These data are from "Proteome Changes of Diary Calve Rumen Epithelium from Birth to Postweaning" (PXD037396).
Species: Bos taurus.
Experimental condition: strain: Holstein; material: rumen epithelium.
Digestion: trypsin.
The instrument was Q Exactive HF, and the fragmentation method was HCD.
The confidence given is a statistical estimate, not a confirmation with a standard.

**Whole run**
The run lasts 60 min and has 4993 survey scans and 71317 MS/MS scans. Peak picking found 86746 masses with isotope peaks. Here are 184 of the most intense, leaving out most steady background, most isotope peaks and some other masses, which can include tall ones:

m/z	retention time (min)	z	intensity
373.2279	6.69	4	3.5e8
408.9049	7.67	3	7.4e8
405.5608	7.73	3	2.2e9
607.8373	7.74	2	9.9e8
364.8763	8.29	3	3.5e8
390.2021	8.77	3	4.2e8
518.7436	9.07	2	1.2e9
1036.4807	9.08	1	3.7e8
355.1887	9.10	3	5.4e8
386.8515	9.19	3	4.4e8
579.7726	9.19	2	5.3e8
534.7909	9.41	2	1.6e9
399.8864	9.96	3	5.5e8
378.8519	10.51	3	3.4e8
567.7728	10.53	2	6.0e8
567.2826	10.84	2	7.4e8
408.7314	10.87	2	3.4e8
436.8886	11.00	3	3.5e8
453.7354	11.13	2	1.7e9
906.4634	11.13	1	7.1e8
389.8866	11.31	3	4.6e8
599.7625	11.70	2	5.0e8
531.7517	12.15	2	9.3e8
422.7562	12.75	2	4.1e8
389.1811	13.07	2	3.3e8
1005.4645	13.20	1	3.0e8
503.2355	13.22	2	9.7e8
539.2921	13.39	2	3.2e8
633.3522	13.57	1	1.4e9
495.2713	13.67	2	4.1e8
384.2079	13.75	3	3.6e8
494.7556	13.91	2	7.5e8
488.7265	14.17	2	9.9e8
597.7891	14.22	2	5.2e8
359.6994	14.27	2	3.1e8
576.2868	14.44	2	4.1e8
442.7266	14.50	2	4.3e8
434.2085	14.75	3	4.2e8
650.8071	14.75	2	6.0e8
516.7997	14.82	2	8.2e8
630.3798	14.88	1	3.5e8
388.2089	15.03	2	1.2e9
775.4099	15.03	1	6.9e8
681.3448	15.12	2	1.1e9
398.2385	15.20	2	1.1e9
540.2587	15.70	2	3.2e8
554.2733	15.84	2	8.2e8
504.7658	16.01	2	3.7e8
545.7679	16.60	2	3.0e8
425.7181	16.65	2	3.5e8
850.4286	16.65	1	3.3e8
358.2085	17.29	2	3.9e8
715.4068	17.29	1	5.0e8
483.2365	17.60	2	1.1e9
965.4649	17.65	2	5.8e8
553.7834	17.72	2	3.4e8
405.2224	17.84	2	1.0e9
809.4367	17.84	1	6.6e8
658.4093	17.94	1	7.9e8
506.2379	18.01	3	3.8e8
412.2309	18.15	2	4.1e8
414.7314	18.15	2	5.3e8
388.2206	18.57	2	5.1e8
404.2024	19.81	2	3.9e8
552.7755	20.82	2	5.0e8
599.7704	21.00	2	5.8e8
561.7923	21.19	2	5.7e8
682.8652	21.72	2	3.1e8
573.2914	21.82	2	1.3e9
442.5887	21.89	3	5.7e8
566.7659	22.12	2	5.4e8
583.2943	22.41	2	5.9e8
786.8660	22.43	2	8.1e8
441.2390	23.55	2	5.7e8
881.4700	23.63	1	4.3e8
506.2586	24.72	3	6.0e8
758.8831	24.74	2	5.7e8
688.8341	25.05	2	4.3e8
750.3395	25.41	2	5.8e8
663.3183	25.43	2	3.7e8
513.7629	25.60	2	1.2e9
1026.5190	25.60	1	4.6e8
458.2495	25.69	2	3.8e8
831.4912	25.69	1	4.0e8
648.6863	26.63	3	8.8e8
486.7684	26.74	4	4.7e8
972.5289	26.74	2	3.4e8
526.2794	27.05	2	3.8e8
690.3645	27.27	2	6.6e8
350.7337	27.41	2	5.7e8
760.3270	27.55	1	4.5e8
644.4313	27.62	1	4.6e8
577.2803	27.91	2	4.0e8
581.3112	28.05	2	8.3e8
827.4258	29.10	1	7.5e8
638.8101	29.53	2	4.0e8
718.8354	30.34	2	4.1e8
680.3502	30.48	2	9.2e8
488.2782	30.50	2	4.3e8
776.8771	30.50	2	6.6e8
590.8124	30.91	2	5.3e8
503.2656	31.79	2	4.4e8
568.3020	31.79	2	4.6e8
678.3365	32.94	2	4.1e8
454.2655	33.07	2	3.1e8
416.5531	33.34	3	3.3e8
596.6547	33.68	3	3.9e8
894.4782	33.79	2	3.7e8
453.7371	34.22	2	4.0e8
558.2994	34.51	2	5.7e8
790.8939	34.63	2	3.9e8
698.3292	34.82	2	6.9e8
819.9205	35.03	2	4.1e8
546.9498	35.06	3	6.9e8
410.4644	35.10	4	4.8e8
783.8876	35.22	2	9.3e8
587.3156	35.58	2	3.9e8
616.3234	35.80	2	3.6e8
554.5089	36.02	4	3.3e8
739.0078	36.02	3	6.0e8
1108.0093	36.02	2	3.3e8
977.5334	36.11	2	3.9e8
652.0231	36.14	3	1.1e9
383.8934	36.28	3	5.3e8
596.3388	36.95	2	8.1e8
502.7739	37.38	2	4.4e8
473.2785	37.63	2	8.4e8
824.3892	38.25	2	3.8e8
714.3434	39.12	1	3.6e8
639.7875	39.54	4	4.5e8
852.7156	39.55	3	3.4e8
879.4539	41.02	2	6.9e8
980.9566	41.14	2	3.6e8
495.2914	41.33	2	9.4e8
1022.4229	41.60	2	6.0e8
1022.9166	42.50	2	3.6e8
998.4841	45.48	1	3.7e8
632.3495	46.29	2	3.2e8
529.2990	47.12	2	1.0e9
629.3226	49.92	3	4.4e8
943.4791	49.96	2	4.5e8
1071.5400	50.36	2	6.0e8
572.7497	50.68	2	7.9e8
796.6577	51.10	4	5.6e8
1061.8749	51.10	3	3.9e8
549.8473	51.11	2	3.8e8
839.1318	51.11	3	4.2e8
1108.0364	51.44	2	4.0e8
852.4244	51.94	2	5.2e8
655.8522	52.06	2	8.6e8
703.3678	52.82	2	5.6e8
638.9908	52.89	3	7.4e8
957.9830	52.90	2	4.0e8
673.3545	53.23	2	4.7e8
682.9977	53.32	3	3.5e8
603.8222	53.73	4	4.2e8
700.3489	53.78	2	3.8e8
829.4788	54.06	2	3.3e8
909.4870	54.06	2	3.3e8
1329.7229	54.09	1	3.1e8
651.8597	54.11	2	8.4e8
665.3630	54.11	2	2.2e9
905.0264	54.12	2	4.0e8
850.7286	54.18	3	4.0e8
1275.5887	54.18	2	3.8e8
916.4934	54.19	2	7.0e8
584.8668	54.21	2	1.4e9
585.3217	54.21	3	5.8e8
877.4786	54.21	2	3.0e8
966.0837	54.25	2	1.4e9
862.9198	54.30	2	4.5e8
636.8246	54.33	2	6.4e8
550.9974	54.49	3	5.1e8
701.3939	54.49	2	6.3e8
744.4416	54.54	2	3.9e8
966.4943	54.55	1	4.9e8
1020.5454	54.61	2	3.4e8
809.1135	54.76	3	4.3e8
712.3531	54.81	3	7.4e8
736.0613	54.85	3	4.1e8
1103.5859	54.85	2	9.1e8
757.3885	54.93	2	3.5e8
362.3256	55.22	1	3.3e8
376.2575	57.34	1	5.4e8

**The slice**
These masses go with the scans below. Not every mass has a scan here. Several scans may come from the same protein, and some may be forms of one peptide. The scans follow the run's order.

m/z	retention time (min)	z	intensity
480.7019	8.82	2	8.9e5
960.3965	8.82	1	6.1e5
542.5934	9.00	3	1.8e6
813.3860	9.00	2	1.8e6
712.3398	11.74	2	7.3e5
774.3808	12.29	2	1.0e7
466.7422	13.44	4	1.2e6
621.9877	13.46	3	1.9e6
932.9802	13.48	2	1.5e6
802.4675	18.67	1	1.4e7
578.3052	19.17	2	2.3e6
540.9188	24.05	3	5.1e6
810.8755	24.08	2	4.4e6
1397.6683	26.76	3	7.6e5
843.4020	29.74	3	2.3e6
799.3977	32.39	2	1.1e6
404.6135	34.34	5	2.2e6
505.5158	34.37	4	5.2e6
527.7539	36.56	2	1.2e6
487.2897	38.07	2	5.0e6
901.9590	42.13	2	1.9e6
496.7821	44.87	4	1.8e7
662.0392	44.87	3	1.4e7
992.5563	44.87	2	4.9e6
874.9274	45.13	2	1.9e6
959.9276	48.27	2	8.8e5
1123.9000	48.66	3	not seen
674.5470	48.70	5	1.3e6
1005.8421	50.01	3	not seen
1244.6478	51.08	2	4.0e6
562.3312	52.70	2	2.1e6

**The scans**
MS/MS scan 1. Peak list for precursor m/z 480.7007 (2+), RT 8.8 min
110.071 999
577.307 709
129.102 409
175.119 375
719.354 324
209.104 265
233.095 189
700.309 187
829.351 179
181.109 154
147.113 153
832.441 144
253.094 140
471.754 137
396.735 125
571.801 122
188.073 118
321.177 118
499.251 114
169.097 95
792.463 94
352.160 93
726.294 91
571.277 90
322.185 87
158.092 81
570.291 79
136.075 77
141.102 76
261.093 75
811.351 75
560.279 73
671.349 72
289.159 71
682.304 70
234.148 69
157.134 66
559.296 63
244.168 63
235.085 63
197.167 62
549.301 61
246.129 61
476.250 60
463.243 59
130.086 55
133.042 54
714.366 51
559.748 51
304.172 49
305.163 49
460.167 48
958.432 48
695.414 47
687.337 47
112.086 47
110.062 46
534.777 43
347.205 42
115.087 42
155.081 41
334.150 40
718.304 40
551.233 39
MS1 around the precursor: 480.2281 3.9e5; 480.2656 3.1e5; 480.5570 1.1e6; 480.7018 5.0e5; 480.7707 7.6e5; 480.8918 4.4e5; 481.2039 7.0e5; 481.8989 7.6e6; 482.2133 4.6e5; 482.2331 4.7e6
Putative IDs:
1. MEESYSSK (very strong)
Source protein: Thymopoietin (TMPO, F1MCA8)
Peak identities:
y1-18 129.102
y1-17 130.086
imm(Y) 136.075
y1 147.113
a2 233.095
y2 234.148
b2 261.093
y3 321.177
y5 571.277
y6-18 682.304
y6 700.309
y7-18 811.351
y7 829.351

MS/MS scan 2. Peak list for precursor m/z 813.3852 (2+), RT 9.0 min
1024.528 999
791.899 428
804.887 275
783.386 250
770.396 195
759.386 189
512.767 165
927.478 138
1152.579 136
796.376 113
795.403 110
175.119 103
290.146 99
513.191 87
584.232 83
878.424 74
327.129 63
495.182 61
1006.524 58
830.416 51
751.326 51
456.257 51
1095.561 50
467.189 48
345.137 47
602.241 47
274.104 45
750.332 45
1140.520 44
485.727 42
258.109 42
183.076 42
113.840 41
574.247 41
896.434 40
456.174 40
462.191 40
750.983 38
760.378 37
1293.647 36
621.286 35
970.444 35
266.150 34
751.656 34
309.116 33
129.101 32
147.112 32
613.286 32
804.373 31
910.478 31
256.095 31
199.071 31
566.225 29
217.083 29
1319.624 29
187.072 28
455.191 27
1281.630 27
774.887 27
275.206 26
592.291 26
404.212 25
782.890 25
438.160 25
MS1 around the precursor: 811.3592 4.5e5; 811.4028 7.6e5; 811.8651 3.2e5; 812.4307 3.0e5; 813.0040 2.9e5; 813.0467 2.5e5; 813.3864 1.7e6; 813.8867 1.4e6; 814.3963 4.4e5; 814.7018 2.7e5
Putative IDs:
1. EAGSEGAPPAPEEEKK (very strong)
Source protein: Hypoxia up-regulated protein 1 (HYOU1, A0A3Q1MJM1)
Peak identities:
y1-18 129.101
y1 147.112
b2-18 183.076
int(EG) 187.072
int(SE-18) 199.071
int(SE) 217.083
b3 258.109
int(APP) 266.150
int(GSE) 274.104
y2 275.206
b4-18 327.129
b4 345.137
b5-18 456.174
y9^2 512.767
b6-18 513.191
a7 574.247
b7-18 584.232
b7 602.241
int(PPAPEE) 621.286
y6 759.386
prec-18^2 804.373
y7 830.416
y8 927.478
y9-18 1006.524
y9 1024.528
y10 1095.561
y11 1152.579
y12 1281.630

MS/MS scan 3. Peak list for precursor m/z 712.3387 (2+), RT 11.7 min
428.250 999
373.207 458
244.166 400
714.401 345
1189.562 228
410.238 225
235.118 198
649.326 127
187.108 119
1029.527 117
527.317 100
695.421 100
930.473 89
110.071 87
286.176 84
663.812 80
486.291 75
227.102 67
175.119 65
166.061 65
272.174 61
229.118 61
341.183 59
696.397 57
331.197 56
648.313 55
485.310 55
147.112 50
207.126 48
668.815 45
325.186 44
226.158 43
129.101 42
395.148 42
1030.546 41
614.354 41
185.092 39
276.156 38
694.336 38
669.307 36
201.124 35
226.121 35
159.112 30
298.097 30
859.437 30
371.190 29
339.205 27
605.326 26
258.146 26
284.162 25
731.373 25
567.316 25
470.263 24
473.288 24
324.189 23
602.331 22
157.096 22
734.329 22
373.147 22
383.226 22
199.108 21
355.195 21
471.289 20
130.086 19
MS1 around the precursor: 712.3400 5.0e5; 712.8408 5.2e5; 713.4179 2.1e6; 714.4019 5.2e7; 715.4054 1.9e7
Putative IDs:
1. PHC[+57.0215]VAQEEQGLR (very strong)
Source protein: Phosphoribosylformylglycinamidine synthase (PFAS, F1N4K1)
Peak identities:
imm(H) 110.071
y1 175.119
a2 207.126
b2 235.118
b3 395.148
y4 473.288
y5 602.331
y11^2 663.812
y6 731.373
y7 859.437
y8 930.473
y9 1029.527
y10 1189.562

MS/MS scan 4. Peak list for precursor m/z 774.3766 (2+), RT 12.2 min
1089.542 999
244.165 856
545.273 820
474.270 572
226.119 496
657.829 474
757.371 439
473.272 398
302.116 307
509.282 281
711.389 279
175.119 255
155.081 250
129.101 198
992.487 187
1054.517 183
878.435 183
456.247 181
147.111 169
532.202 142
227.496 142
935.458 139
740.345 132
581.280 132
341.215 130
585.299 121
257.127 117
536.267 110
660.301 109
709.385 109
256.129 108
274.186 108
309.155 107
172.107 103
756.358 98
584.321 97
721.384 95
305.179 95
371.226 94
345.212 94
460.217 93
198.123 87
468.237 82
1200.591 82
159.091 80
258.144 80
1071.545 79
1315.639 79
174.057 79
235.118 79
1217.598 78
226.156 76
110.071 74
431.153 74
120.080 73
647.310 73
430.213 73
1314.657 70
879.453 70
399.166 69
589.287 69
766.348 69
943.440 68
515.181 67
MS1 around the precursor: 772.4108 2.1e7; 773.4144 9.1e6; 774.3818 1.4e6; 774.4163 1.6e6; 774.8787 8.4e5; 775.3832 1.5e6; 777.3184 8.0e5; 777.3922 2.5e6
Putative IDs: no peptide assigned

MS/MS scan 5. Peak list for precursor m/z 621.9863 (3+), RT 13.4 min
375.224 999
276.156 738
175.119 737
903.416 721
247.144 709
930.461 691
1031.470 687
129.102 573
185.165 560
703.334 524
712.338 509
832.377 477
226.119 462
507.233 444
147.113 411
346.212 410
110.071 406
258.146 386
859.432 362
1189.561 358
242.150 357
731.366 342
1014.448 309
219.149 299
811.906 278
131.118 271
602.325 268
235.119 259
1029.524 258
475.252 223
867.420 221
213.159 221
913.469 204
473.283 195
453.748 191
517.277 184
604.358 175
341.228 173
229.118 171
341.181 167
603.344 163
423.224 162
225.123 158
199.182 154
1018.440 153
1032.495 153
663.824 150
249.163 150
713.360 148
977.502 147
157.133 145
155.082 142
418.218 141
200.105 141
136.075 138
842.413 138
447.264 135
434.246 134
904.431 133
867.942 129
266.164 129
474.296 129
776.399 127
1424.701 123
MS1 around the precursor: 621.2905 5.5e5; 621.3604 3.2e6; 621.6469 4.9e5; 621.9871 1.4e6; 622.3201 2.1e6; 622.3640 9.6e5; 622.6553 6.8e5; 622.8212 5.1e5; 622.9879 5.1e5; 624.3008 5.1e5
Compared with scan 3, the neutral mass is about 440.27 Da heavier. Recurring here: scan 3's y4, y5, y6, y7, y8, y9, y10 and y11^2.
Putative IDs:
1. LQAKPHC[+57.0215]VAQEEQGLR (very strong)
Source protein: Phosphoribosylformylglycinamidine synthase (PFAS, F1N4K1)
Peak identities:
imm(H) 110.071
y1 175.119
b2-17 225.123
b2 242.150
b7^2 418.218
y4 473.283
y5 602.325
y11^2 663.824
y12-18^2 703.334
y12^2 712.338
y6-18 713.360
y6 731.366
y13^2 776.399
y14^2 811.906
y7 859.432
y15-17^2 867.420
y8 930.461
y9 1029.524
y10 1189.561

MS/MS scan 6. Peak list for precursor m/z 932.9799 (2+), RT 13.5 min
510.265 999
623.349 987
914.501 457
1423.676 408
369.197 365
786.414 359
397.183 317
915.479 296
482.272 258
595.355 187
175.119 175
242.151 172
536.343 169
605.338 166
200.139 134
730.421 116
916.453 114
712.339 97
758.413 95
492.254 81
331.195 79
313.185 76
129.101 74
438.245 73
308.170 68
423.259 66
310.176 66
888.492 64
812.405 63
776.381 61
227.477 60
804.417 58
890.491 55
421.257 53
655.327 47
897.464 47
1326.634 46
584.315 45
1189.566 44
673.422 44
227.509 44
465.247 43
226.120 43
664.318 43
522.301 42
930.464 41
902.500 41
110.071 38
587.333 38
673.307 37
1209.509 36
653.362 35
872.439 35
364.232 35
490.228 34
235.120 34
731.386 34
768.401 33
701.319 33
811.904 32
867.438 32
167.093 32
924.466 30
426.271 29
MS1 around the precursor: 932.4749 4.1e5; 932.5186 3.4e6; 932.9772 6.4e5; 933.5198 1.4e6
Putative IDs:
1. LQAKPHC[+57.0215]VAQEEQGLR picked at isotope +1 (strong)
Source protein: Phosphoribosylformylglycinamidine synthase (PFAS, F1N4K1)
Peak identities:
imm(H) 110.071
y1 175.119
b2 242.151
b3 313.185
y5-18 584.315
y12^2 712.339
y13^2 776.381
y14^2 811.904
y14^2 iso1 812.405
y15-17^2 867.438
y8 930.464
y10 1189.566
y11 1326.634
y12 1423.676

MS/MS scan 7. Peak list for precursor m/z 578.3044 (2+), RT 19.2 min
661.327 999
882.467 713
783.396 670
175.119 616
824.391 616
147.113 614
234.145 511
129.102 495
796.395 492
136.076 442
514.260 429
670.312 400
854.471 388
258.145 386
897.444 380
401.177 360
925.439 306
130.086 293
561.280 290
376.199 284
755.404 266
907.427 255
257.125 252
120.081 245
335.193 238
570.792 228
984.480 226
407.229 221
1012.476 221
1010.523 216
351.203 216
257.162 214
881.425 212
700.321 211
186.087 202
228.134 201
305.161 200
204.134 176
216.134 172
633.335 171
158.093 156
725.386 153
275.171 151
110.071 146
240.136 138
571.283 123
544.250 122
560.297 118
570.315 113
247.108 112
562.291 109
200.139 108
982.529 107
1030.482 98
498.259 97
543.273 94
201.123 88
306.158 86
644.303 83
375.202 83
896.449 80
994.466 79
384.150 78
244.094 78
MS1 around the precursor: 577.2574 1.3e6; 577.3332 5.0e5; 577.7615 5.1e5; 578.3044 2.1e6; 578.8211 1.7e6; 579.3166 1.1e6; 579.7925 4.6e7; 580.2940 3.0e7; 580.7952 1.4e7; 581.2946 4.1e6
Putative IDs: no peptide assigned

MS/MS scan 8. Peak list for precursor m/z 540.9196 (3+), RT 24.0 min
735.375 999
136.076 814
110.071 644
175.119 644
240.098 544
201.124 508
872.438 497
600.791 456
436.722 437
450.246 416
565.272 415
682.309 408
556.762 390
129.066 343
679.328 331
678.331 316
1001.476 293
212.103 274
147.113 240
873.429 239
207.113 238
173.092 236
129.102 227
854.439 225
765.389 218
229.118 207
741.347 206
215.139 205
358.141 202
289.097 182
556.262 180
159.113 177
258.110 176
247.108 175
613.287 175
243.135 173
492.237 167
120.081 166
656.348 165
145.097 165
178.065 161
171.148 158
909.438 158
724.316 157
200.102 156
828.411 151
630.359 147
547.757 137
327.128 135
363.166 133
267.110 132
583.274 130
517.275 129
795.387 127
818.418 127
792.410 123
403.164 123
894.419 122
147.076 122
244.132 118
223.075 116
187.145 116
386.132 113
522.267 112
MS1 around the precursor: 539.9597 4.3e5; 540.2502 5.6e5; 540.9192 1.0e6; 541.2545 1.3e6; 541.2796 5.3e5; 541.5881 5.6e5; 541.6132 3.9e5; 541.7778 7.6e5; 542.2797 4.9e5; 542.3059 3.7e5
Putative IDs:
1. EQYAQEHGLDFQR (very strong)
Source protein: Phosphomevalonate kinase (PMVK, Q2KIU2)
Peak identities:
imm(H) 110.071
imm(F) 120.081
imm(Y) 136.076
y1 175.119
int(AQ) 200.102
int(LD-28) 201.124
int(LD) 229.118
b2-18 240.098
b2 258.110
int(EH) 267.110
int(QYA) 363.166
b3-18 403.164
y7^2 436.722
y3 450.246
y8-18^2 492.237
y9-18^2 556.262
y9-17^2 556.762
y4 565.272
y10^2 600.791
y6 735.375
y7 872.438
y8 1001.476

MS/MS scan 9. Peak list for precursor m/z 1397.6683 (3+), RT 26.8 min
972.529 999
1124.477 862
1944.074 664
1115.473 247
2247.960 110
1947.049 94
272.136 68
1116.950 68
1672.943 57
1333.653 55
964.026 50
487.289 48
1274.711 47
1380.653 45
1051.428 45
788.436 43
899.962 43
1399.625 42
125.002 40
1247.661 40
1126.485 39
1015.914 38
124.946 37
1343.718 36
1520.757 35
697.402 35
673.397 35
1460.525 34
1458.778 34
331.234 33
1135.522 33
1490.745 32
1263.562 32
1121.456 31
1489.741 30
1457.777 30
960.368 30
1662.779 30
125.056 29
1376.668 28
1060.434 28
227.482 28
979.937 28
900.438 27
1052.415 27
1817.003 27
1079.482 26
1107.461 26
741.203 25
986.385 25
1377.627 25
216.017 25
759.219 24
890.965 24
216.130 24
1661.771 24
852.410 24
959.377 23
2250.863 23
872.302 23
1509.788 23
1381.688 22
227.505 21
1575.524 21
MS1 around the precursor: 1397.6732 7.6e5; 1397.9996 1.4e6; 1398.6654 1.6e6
Putative IDs: no confident match

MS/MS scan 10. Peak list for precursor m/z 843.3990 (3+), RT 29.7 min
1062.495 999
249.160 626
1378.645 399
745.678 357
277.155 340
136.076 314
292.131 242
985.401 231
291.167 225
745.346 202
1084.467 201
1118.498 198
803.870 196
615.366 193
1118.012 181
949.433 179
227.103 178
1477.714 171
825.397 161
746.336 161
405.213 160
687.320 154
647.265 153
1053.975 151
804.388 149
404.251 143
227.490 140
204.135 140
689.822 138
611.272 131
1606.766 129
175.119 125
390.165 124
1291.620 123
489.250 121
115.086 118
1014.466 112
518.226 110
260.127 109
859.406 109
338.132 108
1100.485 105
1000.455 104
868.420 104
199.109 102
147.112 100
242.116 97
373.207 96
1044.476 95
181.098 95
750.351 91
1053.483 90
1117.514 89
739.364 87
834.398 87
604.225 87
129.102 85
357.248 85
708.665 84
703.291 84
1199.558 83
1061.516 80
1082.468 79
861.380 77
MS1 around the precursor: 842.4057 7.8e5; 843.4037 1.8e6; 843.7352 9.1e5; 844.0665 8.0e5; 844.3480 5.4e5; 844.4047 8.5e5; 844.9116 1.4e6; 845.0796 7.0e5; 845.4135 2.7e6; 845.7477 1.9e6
Putative IDs:
1. LYQPEYQEVSTEEQREDISGK (very strong)
Source protein: Hypoxia up-regulated protein 1 (HYOU1, A0A3Q1MJM1)
Peak identities:
y1-18 129.102
imm(Y) 136.076
y1 147.112
int(PE-28) 199.109
y2 204.135
int(PE) 227.103
a2 249.160
b2 277.155
y3 291.167
int(YQ) 292.131
int(PEY) 390.165
y4 404.251
b3 405.213
int(YQPE) 518.226
int(PEYQE) 647.265
y12^2 689.822
y18^3 708.665
y13^2 739.364
int(PEYQEV) 746.336
y14^2 803.870
y15-17^2 859.406
y16^2 949.433
y9-17 1044.476
y18-18^2 1053.483
b17-18^2 1053.975
y9 1061.516
y18^2 1062.495
y19-18^2 1117.514
y19-17^2 1118.012
y20-17^2 1199.558
y11 1291.620
y12 1378.645
y13 1477.714
y14 1606.766

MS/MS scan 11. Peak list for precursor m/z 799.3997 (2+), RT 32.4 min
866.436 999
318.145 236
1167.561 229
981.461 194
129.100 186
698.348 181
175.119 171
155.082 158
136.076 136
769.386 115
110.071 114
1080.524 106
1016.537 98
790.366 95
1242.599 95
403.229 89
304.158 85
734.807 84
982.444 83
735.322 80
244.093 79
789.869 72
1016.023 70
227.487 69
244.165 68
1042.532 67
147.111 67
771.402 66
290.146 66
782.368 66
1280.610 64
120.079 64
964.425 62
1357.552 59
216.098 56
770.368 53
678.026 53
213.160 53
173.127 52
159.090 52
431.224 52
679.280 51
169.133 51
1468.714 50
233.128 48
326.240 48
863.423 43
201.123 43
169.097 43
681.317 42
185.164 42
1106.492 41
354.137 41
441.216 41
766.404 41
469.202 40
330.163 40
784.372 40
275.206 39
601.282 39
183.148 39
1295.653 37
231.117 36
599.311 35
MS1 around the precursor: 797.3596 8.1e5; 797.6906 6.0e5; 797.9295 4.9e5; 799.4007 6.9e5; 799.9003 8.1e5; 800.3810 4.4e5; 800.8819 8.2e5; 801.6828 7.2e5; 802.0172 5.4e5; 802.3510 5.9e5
Putative IDs:
1. GPYLSVDPAPPAEER (very strong)
Source protein: Deoxyhypusine hydroxylase (DOHH, Q0VC53)
Peak identities:
imm(Y) 136.076
b2 155.082
int(PA) 169.097
int(LS-28) 173.127
y1 175.119
int(LS) 201.123
a3 290.146
y2 304.158
b3 318.145
b4 431.224
b6-18 599.311
y6-17 681.317
y6 698.348
y7 769.386
y8 866.436
y9-17 964.425
y9 981.461
y10 1080.524
y11 1167.561

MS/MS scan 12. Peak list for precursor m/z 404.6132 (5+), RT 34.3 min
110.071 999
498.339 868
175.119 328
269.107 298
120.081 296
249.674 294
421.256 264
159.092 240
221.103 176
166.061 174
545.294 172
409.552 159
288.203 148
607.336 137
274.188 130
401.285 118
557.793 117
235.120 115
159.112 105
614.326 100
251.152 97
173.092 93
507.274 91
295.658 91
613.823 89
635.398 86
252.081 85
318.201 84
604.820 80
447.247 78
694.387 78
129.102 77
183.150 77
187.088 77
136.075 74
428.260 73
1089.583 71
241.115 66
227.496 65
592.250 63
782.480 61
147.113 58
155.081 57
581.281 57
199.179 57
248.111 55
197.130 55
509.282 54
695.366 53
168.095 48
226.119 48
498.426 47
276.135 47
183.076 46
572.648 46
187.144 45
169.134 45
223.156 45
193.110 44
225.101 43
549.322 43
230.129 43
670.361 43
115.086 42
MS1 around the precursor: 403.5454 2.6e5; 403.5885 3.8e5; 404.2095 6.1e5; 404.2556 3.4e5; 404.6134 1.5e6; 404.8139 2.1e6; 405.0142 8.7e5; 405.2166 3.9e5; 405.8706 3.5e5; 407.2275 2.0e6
Putative IDs:
1. MHPQSVLHSGYFHPLLR (very strong)
Source protein: Delta-aminolevulinic acid dehydratase (ALAD, Q58DK5)
Peak identities:
imm(H) 110.071
imm(F) 120.081
imm(Y) 136.075
y1 175.119
int(LH-28) 223.156
int(PQ) 226.119
int(HP) 235.120
a2 241.115
y4^2 249.674
int(LH) 251.152
b2 269.107
y2 288.203
y5^2 318.201
y3 401.285
y10^3 409.552
y11^3 447.247
y4 498.339
y13^3 509.282
y9^2 545.294
y10-18^2 604.820
y10^2 613.823
y10^2 iso1 614.326
y5 635.398
y11^2 670.361
y9 1089.583

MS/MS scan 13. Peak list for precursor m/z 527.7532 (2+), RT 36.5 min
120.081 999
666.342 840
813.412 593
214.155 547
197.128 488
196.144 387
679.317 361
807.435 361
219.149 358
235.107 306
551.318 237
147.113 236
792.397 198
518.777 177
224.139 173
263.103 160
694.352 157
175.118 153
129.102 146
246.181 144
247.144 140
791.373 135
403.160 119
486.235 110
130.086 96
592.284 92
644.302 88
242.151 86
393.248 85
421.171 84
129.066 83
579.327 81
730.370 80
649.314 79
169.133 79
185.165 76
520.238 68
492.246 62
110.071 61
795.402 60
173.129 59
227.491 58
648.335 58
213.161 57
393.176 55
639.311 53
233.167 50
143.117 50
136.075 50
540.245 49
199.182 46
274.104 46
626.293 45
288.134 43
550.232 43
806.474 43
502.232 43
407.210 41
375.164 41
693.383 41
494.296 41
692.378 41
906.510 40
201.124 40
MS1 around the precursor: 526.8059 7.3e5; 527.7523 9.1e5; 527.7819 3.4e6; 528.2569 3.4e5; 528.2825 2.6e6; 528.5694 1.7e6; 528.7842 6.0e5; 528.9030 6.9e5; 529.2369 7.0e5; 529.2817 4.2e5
Putative IDs:
1. DFLSC[+57.0215]VSAR (very strong)
Source protein: Phosphoribosylformylglycinamidine synthase (PFAS, F1N4K1)
Peak identities:
imm(F) 120.081
y1 175.118
a2 235.107
b2 263.103
y5-17^2 288.134
y5 592.284
y6 679.317
y7 792.397

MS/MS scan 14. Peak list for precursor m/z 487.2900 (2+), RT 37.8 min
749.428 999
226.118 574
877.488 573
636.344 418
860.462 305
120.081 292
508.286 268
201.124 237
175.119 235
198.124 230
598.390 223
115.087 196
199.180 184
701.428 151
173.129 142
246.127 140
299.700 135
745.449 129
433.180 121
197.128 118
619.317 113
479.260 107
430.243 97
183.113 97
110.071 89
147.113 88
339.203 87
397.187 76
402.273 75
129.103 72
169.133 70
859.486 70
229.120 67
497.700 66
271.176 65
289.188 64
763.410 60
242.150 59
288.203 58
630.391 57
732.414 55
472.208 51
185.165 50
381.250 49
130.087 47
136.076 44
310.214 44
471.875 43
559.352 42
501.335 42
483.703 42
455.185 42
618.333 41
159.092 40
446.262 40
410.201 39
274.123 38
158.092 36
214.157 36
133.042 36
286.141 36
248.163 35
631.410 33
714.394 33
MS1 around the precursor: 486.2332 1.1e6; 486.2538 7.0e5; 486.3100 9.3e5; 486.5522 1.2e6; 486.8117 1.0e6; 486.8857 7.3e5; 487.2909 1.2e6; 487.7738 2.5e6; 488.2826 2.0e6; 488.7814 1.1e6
Putative IDs:
1. EVFPVLAAK (strong)
Peak identities:
imm(F) 120.081
y1-18 129.103
y1-17 130.087
y1 147.113
a2 201.124
b2 229.120
y3-18 271.176
y3 289.188
y6^2 299.700
y4 402.273
y5 501.335
y6 598.390
y7 745.449

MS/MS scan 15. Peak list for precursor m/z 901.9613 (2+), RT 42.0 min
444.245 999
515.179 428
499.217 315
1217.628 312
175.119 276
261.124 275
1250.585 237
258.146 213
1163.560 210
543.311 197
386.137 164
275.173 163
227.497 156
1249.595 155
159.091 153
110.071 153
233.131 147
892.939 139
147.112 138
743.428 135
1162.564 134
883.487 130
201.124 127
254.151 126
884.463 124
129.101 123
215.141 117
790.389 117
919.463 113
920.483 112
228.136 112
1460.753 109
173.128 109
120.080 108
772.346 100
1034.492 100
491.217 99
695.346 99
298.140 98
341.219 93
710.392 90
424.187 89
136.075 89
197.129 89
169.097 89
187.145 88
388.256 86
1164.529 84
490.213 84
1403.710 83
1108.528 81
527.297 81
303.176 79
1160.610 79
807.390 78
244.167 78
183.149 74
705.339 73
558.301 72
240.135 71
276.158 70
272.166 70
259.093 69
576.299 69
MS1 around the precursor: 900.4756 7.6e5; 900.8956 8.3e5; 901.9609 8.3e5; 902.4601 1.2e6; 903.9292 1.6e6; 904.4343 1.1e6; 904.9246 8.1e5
Putative IDs:
1. LTGAGWGGC[+57.0215]TVSIVPAEK (very strong)
Source protein: N-acetylgalactosamine kinase (GALK2, A0AAA9SZH8)
Peak identities:
y1-18 129.101
y1 147.112
imm(W) 159.091
a2 187.145
b2-18 197.129
b2 215.141
a3 244.167
b3-18 254.151
y2-18 258.146
b3 272.166
y2 276.158
int(PAE) 298.140
y4 444.245
y5 543.311
y7 743.428
prec-18^2 892.939
y11 1160.610
y12 1217.628
y13 1403.710
y14 1460.753

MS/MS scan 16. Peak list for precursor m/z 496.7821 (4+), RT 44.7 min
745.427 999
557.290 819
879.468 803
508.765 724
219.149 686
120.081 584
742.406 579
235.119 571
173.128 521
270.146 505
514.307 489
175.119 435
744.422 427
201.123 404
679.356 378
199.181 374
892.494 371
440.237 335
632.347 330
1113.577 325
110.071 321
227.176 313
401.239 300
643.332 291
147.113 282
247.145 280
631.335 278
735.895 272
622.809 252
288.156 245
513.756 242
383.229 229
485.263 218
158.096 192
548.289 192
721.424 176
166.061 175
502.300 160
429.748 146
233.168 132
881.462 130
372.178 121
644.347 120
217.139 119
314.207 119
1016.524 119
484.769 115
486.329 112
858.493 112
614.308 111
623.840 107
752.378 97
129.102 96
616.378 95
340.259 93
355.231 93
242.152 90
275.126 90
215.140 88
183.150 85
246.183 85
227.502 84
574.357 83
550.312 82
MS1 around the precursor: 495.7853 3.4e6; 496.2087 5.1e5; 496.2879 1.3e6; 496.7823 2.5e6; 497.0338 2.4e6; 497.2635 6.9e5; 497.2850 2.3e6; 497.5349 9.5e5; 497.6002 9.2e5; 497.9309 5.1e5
Putative IDs:
1. LSSLIIIMPHHVEPLER (very strong)
Source protein: Serpin H1 (SERPINH1, Q2KJH6)
Peak identities:
imm(H) 110.071
a2 173.128
y1 175.119
int(LI-28) 199.181
b2 201.123
int(LI) 227.176
int(PH) 235.119
b3-18 270.146
int(HH) 275.126
b3 288.156
int(SLI) 314.207
int(LII) 340.259
int(PHH) 372.178
b4-18 383.229
b4 401.239
y7^2 440.237
y8^2 508.765
y9-18^2 548.289
y9^2 557.290
y10^2 622.809
y5 643.332
y11^2 679.356
y12^2 735.895
y6 742.406
y7 879.468
y15^2 892.494
y8 1016.524
y9 1113.577

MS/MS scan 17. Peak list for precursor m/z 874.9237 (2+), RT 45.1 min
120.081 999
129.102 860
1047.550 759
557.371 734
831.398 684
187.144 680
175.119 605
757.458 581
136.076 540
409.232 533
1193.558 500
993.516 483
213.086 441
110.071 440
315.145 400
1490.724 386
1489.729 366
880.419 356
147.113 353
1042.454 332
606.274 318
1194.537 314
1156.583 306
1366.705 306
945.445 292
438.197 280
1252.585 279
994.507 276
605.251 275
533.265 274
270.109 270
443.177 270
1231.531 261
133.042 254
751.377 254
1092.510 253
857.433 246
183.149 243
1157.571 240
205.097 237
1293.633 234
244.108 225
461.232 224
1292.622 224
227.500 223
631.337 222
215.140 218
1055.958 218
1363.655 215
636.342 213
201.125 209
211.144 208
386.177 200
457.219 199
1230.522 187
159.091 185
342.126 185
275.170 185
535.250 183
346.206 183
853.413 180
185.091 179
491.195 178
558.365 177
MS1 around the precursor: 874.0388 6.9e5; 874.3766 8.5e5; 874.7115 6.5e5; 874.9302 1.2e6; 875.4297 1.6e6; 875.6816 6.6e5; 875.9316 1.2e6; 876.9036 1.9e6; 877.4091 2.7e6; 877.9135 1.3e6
Putative IDs:
1. GWAAAVTFNPQAGAEMK (very strong)
Source protein: Phosphoribosylformylglycinamidine synthase (PFAS, F1N4K1)
Peak identities:
imm(F) 120.081
y1-18 129.102
y1 147.113
imm(W) 159.091
b2 244.108
b3 315.145
b4 386.177
b5 457.219
y5 535.250
y8 831.398
y9 945.445
y10 1092.510
y11 1193.558
y12 1292.622
y12 iso1 1293.633
y13 1363.655

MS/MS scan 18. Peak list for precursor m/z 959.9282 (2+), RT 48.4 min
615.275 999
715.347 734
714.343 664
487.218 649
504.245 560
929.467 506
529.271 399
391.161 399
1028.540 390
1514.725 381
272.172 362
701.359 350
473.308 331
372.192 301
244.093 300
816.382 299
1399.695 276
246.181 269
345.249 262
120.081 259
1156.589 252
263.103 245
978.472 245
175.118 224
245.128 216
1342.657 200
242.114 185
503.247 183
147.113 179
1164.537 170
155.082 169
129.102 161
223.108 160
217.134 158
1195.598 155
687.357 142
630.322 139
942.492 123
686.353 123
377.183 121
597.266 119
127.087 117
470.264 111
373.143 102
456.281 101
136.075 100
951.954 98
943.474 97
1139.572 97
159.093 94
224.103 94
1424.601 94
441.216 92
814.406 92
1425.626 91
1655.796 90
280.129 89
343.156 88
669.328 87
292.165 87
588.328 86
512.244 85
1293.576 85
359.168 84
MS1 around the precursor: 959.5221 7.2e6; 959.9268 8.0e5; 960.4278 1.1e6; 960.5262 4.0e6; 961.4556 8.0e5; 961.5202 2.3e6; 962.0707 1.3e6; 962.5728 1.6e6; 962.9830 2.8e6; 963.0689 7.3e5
Putative IDs:
1. SYPFMEGEPEDDVYLK (strong)
Source protein: Large ribosomal subunit protein uL1m (MRPL1, A6QPQ5)
Peak identities:
imm(F) 120.081
y1-18 129.102
imm(Y) 136.075
y1 147.113
a2 223.108
y8 978.472
y10 1164.537
y11 1293.576
y12 1424.601

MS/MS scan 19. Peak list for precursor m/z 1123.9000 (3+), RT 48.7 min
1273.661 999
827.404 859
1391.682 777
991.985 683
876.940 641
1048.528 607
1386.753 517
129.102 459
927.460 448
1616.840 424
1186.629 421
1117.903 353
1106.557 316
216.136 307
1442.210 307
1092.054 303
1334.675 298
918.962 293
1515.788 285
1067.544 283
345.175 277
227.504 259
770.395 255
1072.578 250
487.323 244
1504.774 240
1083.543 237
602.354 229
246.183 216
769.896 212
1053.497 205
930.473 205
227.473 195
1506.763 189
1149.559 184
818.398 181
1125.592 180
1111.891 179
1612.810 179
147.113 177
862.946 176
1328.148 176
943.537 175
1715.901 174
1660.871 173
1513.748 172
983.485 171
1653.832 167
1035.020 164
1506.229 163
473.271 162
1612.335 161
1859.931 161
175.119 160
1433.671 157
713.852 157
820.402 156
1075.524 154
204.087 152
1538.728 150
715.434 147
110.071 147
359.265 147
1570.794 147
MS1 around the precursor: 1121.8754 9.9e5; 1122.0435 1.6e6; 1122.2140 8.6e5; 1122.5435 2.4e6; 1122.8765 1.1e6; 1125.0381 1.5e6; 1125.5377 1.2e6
Putative IDs:
1. KTDKPRPEDKDDLDVTELSNEDLLDQLVK picked at isotope +1 (strong)
Source protein: Thymopoietin (TMPO, F1MCA8)
Peak identities:
y1-18 129.102
y1 147.113
y2 246.183
b3 345.175
y3 359.265
b4 473.271
y4 487.323
y5 602.354
y6 715.434
b13^2 769.896
b13^2 iso1 770.395
b14-18^2 818.398
b14^2 827.404
b15^2 876.940
b16-17^2 918.962
b16^2 927.460
y8 943.537
b17-17^2 983.485
b17^2 991.985
b18^2 1048.528
b9 1067.544
y9 1072.578
b19-17^2 1083.543
b19^2 1092.054
prec-17^3 1117.903
y10 1186.629
y11 1273.661
y12 1386.753
y24-17^2 1391.682
y13 1515.788
y14 1616.840
b14 1653.832
y15 1715.901

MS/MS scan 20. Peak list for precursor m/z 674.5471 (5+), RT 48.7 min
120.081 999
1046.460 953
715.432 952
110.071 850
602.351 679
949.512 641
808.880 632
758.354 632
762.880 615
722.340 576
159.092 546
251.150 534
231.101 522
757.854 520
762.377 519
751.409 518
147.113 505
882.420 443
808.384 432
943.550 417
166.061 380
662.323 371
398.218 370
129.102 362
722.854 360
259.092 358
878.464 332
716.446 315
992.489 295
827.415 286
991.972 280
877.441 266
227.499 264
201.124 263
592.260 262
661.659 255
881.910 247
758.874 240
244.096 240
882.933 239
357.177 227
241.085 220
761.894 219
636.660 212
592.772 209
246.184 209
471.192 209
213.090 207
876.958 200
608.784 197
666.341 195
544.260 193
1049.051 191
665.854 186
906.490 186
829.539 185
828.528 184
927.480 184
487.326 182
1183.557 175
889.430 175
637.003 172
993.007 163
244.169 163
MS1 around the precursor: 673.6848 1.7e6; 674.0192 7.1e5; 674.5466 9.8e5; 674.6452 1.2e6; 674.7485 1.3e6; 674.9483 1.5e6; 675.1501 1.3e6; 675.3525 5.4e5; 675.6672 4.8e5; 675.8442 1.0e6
Putative IDs:
1. KTDKPRPEDKDDLDVTELSNEDLLDQLVK (strong)
Source protein: Thymopoietin (TMPO, F1MCA8)
Peak identities:
y1-18 129.102
y1 147.113
y4^2 244.169
y2 246.184
y4 487.326
y5 602.351
b17^3 661.659
y6 715.432
b14^2 827.415
y7 828.528
b15^2 876.958
b16^2 927.480
y8 943.550
b17^2 991.972

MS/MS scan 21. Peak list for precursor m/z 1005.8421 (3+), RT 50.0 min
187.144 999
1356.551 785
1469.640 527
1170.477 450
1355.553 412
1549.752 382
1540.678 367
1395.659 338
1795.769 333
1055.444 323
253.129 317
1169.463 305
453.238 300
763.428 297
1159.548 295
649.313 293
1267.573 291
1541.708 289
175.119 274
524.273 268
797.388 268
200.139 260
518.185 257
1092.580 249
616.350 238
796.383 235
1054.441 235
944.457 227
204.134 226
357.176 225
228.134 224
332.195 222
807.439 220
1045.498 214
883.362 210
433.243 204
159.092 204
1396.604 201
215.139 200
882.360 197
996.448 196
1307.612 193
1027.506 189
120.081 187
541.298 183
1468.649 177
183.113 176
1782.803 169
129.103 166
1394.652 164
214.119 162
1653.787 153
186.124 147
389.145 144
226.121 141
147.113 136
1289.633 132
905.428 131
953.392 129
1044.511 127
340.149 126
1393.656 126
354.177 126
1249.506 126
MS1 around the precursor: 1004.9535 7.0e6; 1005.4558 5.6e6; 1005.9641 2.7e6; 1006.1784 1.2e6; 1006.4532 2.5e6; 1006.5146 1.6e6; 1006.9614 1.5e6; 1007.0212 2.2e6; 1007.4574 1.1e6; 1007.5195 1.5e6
Putative IDs: no peptide assigned

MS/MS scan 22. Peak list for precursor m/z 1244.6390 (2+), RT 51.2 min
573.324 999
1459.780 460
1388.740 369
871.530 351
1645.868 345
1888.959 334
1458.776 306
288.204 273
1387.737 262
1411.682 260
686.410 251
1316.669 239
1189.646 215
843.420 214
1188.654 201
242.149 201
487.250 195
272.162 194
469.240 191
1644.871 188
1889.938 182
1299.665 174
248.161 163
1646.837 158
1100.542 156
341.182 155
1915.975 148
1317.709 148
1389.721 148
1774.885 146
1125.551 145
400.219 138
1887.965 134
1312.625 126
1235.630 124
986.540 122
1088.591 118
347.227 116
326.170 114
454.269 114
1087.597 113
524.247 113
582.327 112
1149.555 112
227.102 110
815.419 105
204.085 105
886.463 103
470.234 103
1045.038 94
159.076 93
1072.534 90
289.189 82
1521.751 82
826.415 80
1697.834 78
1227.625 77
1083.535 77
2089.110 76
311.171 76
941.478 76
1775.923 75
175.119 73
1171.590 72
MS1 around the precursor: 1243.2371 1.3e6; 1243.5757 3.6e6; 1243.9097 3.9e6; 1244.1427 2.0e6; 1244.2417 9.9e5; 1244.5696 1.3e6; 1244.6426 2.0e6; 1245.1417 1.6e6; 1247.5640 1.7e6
Putative IDs:
1. SALQSINEWAAQ[+0.9840]TTDGKLPEVTK (weak)
2. SALQSINEWAAQTTDGKLPEVTK picked at isotope +1 (very weak)
The 1 Da shift has two readings: isotope or deamidation.
Source protein: Serpin H1 (SERPINH1, Q2KJH6)
Peak identities under the best match:
b2 159.076
int(PE) 227.102
int(LQ) 242.149
y2 248.161
b3 272.162
int(PEV) 326.170
y3 347.227
b4 400.219
b5-18 469.240
b5 487.250
y5 573.324
b6-18 582.327
y6 686.410
b8 843.420
y8 871.530
y9 986.540
y19^2 1045.038
y10 1087.597
y10 iso1 1088.591
b10 1100.542
b11 1171.590
y11 1188.654
prec-18^2 1235.630
y12-18 1299.665
y12 1317.709
y13 1388.740
y14 1459.780
y15 1645.868
y16 1774.885
y17 1888.959
b18 1915.975

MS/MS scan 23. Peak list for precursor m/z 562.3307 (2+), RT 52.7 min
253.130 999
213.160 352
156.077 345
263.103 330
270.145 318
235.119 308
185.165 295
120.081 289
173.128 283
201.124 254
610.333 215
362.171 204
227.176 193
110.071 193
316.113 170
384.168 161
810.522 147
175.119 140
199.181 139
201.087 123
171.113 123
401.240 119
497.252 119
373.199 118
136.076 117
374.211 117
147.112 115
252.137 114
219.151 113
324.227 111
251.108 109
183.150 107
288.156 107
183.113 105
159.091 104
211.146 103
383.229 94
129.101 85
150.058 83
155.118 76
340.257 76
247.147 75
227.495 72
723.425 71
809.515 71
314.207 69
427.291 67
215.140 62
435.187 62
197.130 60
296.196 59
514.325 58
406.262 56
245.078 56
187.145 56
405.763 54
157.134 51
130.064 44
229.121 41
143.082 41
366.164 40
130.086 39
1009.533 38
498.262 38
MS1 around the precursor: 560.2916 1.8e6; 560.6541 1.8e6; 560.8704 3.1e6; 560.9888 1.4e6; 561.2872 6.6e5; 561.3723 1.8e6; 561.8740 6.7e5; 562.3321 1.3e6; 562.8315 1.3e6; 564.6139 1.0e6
Compared with scan 16, this peptide measures about 860.45 Da lighter. Recurring here: that scan's b2, b3 and b4. Moved by the same mass: scan 16's y8 to 156.077 (y1 here), y9 to 253.130 (y2 here).
Putative IDs:
1. LSSLIIIMPH (very strong)
Source protein: Serpin H1 (SERPINH1, Q2KJH6)
Peak identities:
imm(H) 110.071
y1 156.077
a2 173.128
b2-18 183.113
b2 201.124
y2-18 235.119
y2 253.130
b3-18 270.145
b3 288.156
int(SLI-18) 296.196
int(SLI) 314.207
int(LII) 340.257
b4-18 383.229
y3 384.168
b4 401.240
int(SLII) 427.291
y4 497.252
b5 514.325
y5 610.333
y6 723.425

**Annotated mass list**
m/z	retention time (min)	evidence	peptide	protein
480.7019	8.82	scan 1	MEESYSSK	TMPO
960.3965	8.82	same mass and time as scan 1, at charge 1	MEESYSSK	TMPO
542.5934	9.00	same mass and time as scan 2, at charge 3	EAGSEGAPPAPEEEKK	HYOU1
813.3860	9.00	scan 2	EAGSEGAPPAPEEEKK	HYOU1
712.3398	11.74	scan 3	PHC[+57.0215]VAQEEQGLR	PFAS
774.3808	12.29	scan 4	no label	-
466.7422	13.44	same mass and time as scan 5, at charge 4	LQAKPHC[+57.0215]VAQEEQGLR	PFAS
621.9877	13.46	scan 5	LQAKPHC[+57.0215]VAQEEQGLR	PFAS
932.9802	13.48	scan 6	LQAKPHC[+57.0215]VAQEEQGLR picked at isotope +1	PFAS
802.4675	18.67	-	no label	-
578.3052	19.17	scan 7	no label	-
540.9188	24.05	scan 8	EQYAQEHGLDFQR	PMVK
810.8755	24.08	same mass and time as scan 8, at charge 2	EQYAQEHGLDFQR	PMVK
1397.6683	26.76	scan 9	no label	-
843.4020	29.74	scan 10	LYQPEYQEVSTEEQREDISGK	HYOU1
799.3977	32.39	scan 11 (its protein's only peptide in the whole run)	GPYLSVDPAPPAEER	DOHH (rests on one peptide)
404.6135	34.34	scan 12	MHPQSVLHSGYFHPLLR	ALAD
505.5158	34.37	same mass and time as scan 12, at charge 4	MHPQSVLHSGYFHPLLR	ALAD
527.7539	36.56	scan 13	DFLSC[+57.0215]VSAR	PFAS
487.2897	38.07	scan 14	EVFPVLAAK	-
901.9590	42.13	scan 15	LTGAGWGGC[+57.0215]TVSIVPAEK	GALK2
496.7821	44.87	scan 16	LSSLIIIMPHHVEPLER	SERPINH1
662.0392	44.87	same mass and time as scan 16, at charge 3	LSSLIIIMPHHVEPLER	SERPINH1
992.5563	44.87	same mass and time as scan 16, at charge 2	LSSLIIIMPHHVEPLER	SERPINH1
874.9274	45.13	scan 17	GWAAAVTFNPQAGAEMK	PFAS
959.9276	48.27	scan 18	SYPFMEGEPEDDVYLK	MRPL1
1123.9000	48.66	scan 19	KTDKPRPEDKDDLDVTELSNEDLLDQLVK picked at isotope +1	TMPO
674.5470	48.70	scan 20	KTDKPRPEDKDDLDVTELSNEDLLDQLVK	TMPO
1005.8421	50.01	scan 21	no label	-
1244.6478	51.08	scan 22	SALQSINEWAAQ[+0.9840]TTDGKLPEVTK (uncertain)	SERPINH1
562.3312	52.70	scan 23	LSSLIIIMPH	SERPINH1

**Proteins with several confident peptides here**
- Scans 1, 19 and 20: 2 peptides of Thymopoietin (TMPO, F1MCA8). These scans cover residues 98-126 and 580-587 of its 652 residues.
- Scans 2 and 10: 2 peptides of Hypoxia up-regulated protein 1 (HYOU1, A0A3Q1MJM1). These scans cover residues 718-733 and 801-821 of its 1049 residues.
- Scans 3, 5, 6, 13 and 17: 4 peptides of Phosphoribosylformylglycinamidine synthase (PFAS, F1N4K1). These scans cover residues 602-610, 1050-1065 and 1157-1173 of its 1367 residues.
- Scans 16, 22 and 23: 3 peptides of Serpin H1 (SERPINH1, Q2KJH6). These scans cover residues 168-190 and 264-280 of its 418 residues.